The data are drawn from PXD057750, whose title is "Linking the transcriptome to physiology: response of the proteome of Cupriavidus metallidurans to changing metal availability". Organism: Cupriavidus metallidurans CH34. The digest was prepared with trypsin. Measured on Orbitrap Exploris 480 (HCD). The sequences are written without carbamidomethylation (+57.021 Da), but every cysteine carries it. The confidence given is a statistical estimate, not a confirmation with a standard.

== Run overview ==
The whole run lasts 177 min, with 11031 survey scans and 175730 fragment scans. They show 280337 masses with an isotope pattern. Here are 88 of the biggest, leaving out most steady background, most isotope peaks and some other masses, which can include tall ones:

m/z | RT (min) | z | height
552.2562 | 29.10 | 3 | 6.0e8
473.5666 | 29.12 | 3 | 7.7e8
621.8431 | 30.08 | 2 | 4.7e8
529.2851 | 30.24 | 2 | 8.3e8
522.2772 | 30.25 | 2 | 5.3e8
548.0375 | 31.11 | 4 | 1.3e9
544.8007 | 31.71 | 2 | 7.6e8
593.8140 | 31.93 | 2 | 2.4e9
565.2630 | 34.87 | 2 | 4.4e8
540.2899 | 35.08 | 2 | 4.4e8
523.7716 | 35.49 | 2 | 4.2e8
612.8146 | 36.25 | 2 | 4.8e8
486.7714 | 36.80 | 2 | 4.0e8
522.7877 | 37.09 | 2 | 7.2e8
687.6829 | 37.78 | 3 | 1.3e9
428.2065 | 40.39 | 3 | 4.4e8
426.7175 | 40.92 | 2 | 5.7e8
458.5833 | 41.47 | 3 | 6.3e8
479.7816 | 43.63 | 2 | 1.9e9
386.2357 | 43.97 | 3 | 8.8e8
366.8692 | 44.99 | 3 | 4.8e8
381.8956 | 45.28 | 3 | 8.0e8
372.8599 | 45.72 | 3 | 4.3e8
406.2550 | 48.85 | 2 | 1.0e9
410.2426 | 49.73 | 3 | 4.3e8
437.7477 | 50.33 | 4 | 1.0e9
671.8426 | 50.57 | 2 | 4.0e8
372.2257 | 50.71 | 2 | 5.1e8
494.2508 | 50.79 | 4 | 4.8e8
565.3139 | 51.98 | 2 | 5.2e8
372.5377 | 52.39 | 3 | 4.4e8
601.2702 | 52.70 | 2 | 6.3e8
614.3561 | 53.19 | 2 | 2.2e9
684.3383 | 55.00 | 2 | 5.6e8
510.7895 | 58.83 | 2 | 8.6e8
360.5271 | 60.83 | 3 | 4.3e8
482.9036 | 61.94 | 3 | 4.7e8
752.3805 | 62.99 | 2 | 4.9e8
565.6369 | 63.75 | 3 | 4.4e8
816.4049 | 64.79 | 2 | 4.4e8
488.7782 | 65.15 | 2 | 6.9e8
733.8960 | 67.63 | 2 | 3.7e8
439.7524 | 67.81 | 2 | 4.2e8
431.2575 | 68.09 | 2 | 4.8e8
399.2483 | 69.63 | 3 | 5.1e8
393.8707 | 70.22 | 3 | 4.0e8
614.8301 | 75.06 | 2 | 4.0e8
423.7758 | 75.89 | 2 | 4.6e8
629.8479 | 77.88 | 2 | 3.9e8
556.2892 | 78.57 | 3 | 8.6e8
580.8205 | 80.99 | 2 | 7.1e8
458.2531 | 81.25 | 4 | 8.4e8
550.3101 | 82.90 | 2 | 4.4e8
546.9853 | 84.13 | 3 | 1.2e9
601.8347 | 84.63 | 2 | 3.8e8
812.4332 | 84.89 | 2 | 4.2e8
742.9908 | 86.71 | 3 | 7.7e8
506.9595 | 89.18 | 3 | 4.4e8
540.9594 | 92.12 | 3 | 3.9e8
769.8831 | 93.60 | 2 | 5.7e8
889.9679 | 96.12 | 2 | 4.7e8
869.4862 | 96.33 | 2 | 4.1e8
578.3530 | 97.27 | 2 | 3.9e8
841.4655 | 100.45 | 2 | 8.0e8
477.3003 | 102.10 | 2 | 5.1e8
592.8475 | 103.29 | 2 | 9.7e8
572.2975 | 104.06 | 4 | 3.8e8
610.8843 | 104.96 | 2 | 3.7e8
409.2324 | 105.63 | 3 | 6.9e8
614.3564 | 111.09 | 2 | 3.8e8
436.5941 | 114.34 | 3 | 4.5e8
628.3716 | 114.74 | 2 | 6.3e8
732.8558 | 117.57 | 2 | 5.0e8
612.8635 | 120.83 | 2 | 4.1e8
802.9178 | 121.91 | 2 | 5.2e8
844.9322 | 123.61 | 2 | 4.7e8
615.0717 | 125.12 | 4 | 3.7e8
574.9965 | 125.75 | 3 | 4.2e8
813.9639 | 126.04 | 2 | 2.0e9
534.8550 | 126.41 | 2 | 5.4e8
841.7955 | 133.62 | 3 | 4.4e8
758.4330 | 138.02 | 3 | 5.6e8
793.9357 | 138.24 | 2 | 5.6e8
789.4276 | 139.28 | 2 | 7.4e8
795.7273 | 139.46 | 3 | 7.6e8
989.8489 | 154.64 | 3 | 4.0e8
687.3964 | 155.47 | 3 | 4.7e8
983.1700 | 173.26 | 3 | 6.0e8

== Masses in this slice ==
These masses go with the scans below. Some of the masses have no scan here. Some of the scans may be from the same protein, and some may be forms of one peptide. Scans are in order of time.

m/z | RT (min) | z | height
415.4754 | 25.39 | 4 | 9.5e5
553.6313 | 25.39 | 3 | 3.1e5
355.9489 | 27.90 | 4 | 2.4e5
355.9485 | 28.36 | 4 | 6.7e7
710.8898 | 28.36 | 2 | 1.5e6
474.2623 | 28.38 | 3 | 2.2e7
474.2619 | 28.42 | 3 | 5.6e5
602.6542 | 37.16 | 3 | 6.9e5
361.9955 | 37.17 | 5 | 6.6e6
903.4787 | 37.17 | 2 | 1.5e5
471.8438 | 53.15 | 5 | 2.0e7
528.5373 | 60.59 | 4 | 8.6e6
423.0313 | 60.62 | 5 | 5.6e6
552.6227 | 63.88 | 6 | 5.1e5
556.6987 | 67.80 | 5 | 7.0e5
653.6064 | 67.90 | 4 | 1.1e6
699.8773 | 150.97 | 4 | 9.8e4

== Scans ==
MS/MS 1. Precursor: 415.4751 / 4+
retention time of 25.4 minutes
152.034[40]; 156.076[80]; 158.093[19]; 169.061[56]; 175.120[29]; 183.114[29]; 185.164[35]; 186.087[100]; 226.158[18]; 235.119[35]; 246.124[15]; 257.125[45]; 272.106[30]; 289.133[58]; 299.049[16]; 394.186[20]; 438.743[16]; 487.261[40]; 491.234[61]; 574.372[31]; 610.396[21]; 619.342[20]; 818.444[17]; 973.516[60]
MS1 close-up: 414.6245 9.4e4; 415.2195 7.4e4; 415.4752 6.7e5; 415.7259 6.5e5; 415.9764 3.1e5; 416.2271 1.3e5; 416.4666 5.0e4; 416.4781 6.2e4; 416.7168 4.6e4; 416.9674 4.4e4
Fragment ions:
ion	m/z
y1	156.08
a2	158.09
b2-NH3	169.06
b2	186.09
int(PH)	235.12
y4++	246.12
y2	257.13
int(CK)	289.13
y3	394.19
y8++	438.74
y9++	487.26
y4	491.23
y5	619.34
y9	973.52
Call: GQVLCKPGSIKPHTH
Conf.: 99%
Alternative assignments: -

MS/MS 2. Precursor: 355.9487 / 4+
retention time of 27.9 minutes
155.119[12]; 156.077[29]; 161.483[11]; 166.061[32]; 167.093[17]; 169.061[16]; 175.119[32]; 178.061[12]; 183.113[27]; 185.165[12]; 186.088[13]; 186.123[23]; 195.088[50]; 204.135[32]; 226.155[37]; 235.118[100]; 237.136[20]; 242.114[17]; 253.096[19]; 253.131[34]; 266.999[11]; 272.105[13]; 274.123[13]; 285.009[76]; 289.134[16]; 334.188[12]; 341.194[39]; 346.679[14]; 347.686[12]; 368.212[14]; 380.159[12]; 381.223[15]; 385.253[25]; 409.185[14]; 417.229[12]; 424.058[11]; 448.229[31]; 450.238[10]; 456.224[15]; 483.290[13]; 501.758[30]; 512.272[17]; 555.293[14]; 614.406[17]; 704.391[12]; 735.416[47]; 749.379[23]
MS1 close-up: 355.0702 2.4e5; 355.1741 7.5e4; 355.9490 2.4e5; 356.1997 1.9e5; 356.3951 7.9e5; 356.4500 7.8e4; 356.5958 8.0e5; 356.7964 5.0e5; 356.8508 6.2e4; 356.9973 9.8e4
Compared with scan 1, the neutral mass is about 238.11 Da lighter. Shared peaks include that scan's b2 and y1. Shifted by that mass, divided by the ion's charge: that scan's y4 to 253.13 (y2 here), y9 to 735.42 (y7 here), y9++ to 368.21 (y7++ here).
Fragment ions:
ion	m/z
y1	156.08
b2-NH3	169.06
b2	186.09
y2-H2O	235.12
y2	253.13
y7++	368.21
y3	381.22
y9++	512.27
y7	735.42
Call: GQVLCKPGSIKPH
Conf.: 99%
Alternative assignments: -

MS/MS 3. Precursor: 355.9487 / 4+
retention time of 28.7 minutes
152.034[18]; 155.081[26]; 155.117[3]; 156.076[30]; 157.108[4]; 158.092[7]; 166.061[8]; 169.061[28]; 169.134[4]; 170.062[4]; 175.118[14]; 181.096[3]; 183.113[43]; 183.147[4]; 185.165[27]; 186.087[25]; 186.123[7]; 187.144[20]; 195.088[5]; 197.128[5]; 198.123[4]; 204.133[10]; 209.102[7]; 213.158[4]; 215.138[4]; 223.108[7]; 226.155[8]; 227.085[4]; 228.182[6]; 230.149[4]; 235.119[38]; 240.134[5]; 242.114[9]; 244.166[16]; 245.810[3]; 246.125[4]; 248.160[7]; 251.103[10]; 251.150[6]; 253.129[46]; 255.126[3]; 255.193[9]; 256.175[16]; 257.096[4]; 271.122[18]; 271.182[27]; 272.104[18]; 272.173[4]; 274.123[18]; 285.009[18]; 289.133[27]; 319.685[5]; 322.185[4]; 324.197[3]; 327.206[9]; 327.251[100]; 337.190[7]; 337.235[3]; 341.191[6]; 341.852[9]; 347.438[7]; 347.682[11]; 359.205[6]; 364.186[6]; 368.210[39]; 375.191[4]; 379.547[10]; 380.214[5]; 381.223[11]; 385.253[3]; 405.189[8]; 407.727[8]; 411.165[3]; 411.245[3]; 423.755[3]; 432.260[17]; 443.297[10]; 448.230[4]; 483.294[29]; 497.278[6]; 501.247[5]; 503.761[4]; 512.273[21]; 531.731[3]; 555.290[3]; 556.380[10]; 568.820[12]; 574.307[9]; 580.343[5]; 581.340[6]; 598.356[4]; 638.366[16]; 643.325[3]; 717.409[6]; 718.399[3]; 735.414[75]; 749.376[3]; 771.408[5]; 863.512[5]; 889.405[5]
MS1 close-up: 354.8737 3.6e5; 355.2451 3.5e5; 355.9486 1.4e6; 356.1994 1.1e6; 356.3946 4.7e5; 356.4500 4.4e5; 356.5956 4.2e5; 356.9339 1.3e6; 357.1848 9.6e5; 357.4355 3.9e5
Same precursor as scan 2. The peaks in common include scan 2's b2, y1, y2, y3, y7, y7++ and y9++.
Fragment ions:
ion	m/z
y1	156.08
a2	158.09
b2-NH3	169.06
b2	186.09
y2-H2O	235.12
int(PGS)	242.11
y7+++	245.81
y2	253.13
y6++	319.69
y9+++	341.85
y7-H2O++	359.21
y7++	368.21
y10+++	379.55
y3	381.22
y8++	432.26
int(PGSIK)	483.29
int(QVLC)	501.25
y9-NH3++	503.76
y9++	512.27
y10++	568.82
int(PGSIKP)	580.34
y5	581.34
y6	638.37
y7-H2O	717.41
y7	735.41
y8	863.51
Call: GQVLCKPGSIKPH
Conf.: 99%
Alternative assignments: -

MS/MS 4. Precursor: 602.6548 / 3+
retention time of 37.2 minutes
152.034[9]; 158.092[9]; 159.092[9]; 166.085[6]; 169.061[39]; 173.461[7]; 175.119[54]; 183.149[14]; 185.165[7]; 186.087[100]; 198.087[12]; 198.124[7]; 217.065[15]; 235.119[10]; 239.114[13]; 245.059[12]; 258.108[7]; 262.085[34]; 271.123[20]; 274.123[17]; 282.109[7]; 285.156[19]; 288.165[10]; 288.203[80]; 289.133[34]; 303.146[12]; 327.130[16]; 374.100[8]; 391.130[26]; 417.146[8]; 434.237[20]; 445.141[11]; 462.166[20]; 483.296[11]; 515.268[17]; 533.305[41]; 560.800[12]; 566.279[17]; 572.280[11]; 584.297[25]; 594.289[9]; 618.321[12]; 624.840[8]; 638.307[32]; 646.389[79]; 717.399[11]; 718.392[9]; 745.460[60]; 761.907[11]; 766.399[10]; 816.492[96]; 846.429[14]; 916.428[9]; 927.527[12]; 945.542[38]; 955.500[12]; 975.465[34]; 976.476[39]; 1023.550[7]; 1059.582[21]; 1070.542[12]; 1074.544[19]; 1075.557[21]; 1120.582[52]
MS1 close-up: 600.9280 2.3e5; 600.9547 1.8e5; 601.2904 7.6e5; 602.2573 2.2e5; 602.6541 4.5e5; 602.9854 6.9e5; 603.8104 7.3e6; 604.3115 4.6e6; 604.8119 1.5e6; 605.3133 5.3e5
Compared with scan 1, the neutral mass is about 147.07 Da heavier. Shared peaks include scan 1's b2. Moved by the same mass, divided by the ion's charge: that scan's y1 to 303.15 (y2 here), y4 to 638.31 (y5 here), y5 to 766.40 (y6 here), y9 to 1120.58 (y10 here), y9++ to 560.80 (y10++ here).
Fragment ions:
ion	m/z
a2	158.09
y1	166.09
b2-NH3	169.06
b2	186.09
b3	285.16
y2	303.15
int(PGSIK)	483.30
y10++	560.80
y11++	624.84
y5	638.31
y6	766.40
y9	1023.55
y10	1120.58
Call: GQVLCKPGSIKPHTHF
Conf.: 99%
Alternative assignments: -

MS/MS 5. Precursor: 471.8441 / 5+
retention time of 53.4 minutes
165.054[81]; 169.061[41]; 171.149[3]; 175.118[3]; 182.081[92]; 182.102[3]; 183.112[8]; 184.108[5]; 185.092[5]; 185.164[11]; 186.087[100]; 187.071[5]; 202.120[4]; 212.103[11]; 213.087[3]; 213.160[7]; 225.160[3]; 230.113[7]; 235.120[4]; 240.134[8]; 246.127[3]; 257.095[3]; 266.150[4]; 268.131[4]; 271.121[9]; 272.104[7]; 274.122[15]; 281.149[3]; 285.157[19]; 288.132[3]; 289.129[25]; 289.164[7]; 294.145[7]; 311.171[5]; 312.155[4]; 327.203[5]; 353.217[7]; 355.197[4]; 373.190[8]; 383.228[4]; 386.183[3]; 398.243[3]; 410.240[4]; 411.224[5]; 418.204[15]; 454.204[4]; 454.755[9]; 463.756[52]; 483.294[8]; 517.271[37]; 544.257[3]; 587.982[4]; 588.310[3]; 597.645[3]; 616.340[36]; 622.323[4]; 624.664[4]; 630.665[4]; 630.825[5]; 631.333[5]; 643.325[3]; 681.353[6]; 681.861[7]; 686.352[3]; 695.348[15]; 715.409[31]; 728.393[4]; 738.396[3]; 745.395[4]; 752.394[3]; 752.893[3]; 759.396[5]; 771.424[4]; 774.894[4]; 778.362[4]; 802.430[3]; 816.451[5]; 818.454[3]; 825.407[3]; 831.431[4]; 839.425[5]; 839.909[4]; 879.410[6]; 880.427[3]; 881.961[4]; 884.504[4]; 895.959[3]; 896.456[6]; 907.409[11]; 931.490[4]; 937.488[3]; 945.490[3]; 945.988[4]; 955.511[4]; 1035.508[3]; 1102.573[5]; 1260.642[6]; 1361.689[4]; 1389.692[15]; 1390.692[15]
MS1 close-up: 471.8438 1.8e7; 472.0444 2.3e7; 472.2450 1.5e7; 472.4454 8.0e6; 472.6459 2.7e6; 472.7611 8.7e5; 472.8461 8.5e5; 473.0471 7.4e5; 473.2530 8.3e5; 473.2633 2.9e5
Fragment ions:
ion	m/z
b2-NH3	169.06
y1	182.08
b2	186.09
b3-NH3	268.13
y2	281.15
b3	285.16
int(PGSI)	355.20
int(VLC)	373.19
int(CKP)	386.18
b4	398.24
int(PGSIK)	483.29
b6	686.35
b14++	752.39
b14++ 13C	752.89
Call: GQVLCKPGSIKPHTHFTGEVY
Conf.: 80%
Alternative assignments: -

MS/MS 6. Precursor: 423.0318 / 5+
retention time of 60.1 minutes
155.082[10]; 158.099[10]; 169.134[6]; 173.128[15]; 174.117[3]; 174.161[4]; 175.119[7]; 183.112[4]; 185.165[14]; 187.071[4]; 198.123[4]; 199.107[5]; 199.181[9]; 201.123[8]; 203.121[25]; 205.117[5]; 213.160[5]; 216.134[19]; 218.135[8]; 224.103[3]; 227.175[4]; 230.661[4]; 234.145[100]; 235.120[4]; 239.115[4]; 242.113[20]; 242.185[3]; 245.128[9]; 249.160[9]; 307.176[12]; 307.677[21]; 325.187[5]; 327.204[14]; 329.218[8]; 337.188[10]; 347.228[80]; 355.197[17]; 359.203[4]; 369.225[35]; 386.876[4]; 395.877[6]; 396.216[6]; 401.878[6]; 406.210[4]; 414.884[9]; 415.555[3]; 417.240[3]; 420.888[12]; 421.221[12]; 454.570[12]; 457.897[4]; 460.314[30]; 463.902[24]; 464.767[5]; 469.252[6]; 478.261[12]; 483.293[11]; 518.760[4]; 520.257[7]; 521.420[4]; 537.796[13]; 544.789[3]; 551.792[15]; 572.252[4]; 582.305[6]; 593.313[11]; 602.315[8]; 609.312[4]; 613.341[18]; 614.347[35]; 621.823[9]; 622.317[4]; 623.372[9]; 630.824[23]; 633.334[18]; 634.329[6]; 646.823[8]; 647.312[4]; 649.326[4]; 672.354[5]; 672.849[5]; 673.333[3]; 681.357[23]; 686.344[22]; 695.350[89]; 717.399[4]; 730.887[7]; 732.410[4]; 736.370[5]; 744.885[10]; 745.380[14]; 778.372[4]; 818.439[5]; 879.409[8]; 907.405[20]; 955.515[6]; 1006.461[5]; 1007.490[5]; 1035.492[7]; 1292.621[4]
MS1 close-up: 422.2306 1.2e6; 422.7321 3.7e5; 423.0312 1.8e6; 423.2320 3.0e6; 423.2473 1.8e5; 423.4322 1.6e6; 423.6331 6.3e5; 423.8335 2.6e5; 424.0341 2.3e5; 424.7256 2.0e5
Fragment ions:
ion	m/z
b2	155.08
int(SI-CO)	173.13
y3++	174.12
int(SI-H2O)	183.11
int(GE)	187.07
int(IL-CO)	199.18
int(SI)	201.12
y2-H2O	216.13
b3-H2O	224.10
int(IL)	227.18
y4++	230.66
y2	234.15
int(PH)	235.12
int(HT)	239.12
b3	242.11
int(IK)	242.19
a4	327.20
y3-H2O	329.22
b4-H2O	337.19
y3	347.23
b4	355.20
b7++	359.20
b11+++	401.88
y7-H2O++	417.24
b12+++	420.89
b12+++ 13C	421.22
y4	460.31
b13+++	463.90
b9-H2O++	469.25
b9++	478.26
b5	483.29
b10++	551.79
b11-H2O++	593.31
b11++	602.32
b12-H2O++	621.82
b12-NH3++	622.32
y5	623.37
b12++	630.82
b13-H2O++	686.34
b13++	695.35
b7	717.40
b14-NH3++	736.37
b14++	744.89
b14++ 13C	745.38
b8	818.44
b9	955.52
Call: PGSIKPHTHFTGEVYILSK
Conf.: 99%
Alternative assignments: -

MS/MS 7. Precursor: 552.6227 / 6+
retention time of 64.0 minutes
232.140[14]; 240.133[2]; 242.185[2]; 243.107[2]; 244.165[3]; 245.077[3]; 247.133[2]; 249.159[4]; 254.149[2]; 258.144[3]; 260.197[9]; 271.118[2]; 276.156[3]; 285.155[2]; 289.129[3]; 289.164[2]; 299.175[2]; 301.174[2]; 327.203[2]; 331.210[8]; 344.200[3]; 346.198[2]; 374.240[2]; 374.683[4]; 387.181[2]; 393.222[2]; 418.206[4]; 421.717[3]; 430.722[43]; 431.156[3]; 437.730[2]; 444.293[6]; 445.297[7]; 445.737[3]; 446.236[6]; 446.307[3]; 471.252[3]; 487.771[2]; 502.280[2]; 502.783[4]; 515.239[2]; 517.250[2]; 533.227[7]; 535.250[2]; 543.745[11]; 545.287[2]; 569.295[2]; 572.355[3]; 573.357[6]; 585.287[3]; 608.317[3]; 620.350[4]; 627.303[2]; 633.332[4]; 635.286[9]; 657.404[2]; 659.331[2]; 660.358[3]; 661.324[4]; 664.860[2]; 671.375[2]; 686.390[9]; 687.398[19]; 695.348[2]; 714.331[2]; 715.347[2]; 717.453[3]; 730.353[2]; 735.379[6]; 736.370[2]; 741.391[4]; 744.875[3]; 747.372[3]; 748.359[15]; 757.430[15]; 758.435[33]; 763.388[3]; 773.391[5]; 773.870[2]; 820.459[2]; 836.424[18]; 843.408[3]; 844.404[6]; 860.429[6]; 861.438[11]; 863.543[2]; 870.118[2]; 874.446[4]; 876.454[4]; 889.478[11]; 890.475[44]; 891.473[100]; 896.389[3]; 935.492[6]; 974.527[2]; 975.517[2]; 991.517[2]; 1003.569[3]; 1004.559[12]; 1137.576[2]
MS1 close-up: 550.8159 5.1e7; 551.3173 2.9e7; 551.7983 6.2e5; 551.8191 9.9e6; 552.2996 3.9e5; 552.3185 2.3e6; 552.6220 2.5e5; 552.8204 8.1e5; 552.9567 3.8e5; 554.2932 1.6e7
Fragment ions:
ion	m/z
y2	232.14
b3	285.16
y3	289.16
y7++	374.68
y4	418.21
y9++	487.77
y5	533.23
y10++	569.30
y6	661.32
y7-H2O	730.35
y7	748.36
y8-NH3	844.40
y8	861.44
y9	974.53
y10	1137.58
Call: GQVLCKPGSIKPHTHFTGEVYILSKDEGGR
Conf.: 90%
Alternative assignments: -

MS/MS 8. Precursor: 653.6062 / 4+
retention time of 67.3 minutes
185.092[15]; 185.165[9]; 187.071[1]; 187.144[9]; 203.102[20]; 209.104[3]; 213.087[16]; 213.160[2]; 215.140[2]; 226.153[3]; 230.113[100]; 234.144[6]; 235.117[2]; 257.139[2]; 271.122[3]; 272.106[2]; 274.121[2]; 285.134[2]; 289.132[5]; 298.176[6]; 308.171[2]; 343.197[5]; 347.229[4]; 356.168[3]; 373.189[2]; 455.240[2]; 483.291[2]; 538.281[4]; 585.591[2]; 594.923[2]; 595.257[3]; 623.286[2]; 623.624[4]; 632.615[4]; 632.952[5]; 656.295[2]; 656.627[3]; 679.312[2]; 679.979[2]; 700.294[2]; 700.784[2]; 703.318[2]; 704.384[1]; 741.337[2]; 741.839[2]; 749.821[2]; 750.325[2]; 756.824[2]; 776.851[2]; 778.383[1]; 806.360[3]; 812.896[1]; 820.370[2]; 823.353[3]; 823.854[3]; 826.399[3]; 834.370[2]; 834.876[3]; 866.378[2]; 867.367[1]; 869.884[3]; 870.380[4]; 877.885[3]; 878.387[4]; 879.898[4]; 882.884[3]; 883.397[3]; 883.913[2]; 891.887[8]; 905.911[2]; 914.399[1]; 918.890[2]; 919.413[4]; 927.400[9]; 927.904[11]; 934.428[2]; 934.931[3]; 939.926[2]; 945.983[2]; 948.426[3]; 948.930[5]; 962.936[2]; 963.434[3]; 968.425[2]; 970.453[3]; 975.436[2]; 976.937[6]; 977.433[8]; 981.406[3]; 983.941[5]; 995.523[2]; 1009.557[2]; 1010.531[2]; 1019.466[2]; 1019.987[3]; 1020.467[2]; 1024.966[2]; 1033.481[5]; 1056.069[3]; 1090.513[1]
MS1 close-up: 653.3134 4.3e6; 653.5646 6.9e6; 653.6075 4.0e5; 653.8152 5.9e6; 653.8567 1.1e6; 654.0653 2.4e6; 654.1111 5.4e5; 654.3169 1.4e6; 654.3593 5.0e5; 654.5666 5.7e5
Fragment ions:
ion	m/z
a2	185.17
b2	213.16
y2	234.14
y3	347.23
b3	373.19
y19+++	704.38
y9	1009.56
y19++	1056.07
Call: VLCKPGSIKPHTHFTGEVYILSK
Conf.: 30%
Alternative assignments: -

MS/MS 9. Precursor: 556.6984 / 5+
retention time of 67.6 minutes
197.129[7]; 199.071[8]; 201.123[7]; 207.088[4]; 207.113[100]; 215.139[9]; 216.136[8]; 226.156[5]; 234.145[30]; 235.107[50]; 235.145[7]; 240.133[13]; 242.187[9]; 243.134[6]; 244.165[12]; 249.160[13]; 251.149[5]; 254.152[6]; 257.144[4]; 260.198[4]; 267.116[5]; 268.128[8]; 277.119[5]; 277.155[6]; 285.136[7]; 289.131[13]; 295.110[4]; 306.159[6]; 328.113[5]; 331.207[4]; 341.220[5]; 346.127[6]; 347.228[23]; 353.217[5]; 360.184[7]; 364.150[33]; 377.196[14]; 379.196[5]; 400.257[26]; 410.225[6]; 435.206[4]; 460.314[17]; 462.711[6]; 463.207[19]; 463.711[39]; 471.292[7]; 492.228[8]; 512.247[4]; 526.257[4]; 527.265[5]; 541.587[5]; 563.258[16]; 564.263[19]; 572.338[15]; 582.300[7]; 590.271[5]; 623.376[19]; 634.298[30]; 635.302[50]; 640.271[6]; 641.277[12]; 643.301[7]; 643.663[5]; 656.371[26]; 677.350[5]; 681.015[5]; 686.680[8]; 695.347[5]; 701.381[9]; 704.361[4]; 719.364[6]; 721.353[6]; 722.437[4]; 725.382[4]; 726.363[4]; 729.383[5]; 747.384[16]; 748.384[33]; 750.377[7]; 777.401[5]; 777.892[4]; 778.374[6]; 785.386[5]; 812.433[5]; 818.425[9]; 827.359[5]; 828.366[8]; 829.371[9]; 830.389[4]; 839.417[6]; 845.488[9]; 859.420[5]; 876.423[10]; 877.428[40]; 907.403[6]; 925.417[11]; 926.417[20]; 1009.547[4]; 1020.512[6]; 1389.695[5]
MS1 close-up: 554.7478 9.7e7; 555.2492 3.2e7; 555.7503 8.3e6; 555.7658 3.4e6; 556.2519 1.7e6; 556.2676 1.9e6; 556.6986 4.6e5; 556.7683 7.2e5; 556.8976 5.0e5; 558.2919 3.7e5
Fragment ions:
ion	m/z
y2-H2O	216.14
y2	234.15
a3	240.13
b3	268.13
y3	347.23
y6-NH3++	353.22
y4	460.31
y5	623.38
b18+++	643.66
b19+++	686.68
y6	722.44
b7-H2O	748.38
b15++	812.43
y9	1009.55
b19-H2O++	1020.51
Call: GQ(-nh3)VLCKPGSIKPHTHFTGEVYILSK
Conf.: 35%
Alternative assignments: -

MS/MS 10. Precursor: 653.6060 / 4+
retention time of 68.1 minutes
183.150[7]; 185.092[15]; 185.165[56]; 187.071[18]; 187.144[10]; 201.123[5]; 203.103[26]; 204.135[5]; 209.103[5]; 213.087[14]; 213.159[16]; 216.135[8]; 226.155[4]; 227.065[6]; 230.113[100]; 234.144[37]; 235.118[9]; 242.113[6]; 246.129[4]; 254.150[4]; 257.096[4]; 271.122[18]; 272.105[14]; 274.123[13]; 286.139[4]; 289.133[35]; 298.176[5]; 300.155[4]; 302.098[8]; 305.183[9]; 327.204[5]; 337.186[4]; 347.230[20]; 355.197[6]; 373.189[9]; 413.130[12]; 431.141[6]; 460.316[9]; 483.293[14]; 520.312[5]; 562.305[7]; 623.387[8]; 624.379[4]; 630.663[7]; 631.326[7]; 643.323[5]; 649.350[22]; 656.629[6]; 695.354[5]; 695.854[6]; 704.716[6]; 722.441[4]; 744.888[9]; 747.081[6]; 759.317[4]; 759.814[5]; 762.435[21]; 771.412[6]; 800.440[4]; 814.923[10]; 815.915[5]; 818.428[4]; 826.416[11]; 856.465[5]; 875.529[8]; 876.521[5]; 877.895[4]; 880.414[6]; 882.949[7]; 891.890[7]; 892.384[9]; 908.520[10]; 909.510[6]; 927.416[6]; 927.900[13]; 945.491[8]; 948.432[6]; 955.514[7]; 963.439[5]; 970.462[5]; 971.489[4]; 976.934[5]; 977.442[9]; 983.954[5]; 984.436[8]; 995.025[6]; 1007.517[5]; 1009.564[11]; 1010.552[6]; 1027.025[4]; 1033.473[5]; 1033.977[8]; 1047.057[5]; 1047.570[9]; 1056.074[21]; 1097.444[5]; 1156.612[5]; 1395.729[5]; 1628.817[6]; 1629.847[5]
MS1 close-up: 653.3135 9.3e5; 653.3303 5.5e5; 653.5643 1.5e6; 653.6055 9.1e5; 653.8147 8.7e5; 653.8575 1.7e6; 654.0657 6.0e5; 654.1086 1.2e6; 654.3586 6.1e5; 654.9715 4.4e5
Relative to scan 6, this peptide measures about 500.27 Da heavier. The peaks in common include that scan's y2, y3, y4 and y5. Moved by the same mass, divided by the ion's charge: scan 6's b13++ to 945.49 (b17++ here), b13+++ to 630.66 (b17+++ here), b14++ to 995.03 (b18++ here).
Fragment ions:
ion	m/z
a2	185.17
b2	213.16
y2-H2O	216.14
y2	234.14
int(PGS)	242.11
int(GEV)	286.14
y3	347.23
int(PGSI)	355.20
b3	373.19
y4	460.32
b9-H2O++	483.29
y5	623.39
b17+++	630.66
parent-NH3++++	649.35
y6	722.44
y20+++	747.08
y14++	814.92
y8	908.52
b17++	945.49
b18++	995.03
y9	1009.56
y19-H2O++	1047.06
y19-NH3++	1047.57
y19++	1056.07
y10	1156.61
y14	1628.82
Call: VLCKPGSIKPHTHFTGEVYILSK
Conf.: 99%
Alternative assignments: -

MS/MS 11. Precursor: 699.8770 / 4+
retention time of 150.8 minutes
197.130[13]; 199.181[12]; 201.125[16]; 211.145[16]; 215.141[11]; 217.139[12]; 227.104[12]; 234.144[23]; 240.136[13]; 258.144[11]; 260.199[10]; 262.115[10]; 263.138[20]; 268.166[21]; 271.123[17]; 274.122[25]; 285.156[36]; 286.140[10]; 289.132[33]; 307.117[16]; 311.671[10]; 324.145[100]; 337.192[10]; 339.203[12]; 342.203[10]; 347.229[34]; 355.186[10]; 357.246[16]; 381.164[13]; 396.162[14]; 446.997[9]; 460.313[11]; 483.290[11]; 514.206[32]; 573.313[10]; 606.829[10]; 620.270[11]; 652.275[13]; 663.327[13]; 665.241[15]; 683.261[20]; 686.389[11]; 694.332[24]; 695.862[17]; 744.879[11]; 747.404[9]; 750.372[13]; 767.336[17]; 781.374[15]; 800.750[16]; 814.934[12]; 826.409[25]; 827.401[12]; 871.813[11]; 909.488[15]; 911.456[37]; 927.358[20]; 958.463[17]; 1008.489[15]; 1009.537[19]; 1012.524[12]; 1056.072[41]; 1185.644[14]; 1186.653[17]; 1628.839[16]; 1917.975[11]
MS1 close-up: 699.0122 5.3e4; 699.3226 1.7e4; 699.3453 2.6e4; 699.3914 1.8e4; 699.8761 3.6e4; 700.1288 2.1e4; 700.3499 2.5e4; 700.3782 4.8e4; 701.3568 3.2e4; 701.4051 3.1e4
Against scan 10, this peptide measures about 185.08 Da heavier. Recurring here: scan 10's y2, y3, y4, y14, y14++ and y19++.
Fragment ions:
ion	m/z
y2	234.14
b3	285.16
y3	347.23
y4	460.31
y14++	814.93
y19++	1056.07
y14	1628.84
Call: GQVLCKPGSIKPHTHFTGEVYILSK
Conf.: 90%
Alternative assignments: -

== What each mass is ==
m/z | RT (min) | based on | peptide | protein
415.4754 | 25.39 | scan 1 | GQVLCKPGSIKPHTH | tuf1
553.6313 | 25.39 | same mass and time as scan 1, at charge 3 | GQVLCKPGSIKPHTH | tuf1
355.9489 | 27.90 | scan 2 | GQVLCKPGSIKPH | tuf1
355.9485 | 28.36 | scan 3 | GQVLCKPGSIKPH | tuf1
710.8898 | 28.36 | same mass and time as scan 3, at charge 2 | GQVLCKPGSIKPH | tuf1
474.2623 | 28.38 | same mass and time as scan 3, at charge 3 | GQVLCKPGSIKPH | tuf1
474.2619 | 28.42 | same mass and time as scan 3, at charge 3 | GQVLCKPGSIKPH | tuf1
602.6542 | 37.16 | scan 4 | GQVLCKPGSIKPHTHF | tuf1
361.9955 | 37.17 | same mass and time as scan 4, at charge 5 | GQVLCKPGSIKPHTHF | tuf1
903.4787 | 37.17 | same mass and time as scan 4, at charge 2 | GQVLCKPGSIKPHTHF | tuf1
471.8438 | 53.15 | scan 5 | GQVLCKPGSIKPHTHFTGEVY (uncertain) | tuf1, if the peptide is right
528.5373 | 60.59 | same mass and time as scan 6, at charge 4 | PGSIKPHTHFTGEVYILSK | tuf1
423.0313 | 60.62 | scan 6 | PGSIKPHTHFTGEVYILSK | tuf1
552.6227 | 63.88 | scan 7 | GQVLCKPGSIKPHTHFTGEVYILSKDEGGR | tuf1
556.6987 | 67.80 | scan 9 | GQ(-nh3)VLCKPGSIKPHTHFTGEVYILSK (only a guess) | tuf1, if the peptide is right
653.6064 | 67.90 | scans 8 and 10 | VLCKPGSIKPHTHFTGEVYILSK | tuf1
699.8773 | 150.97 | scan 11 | GQVLCKPGSIKPHTHFTGEVYILSK | tuf1

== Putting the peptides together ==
- Scans 1, 2, 3, 4, 6, 7, 10 and 11: 7 peptides of Elongation factor Tu (tuf1, Q1LI13). These scans cover residues 292-321 of its 396 residues. Scans 5, 8 and 9 may belong here too.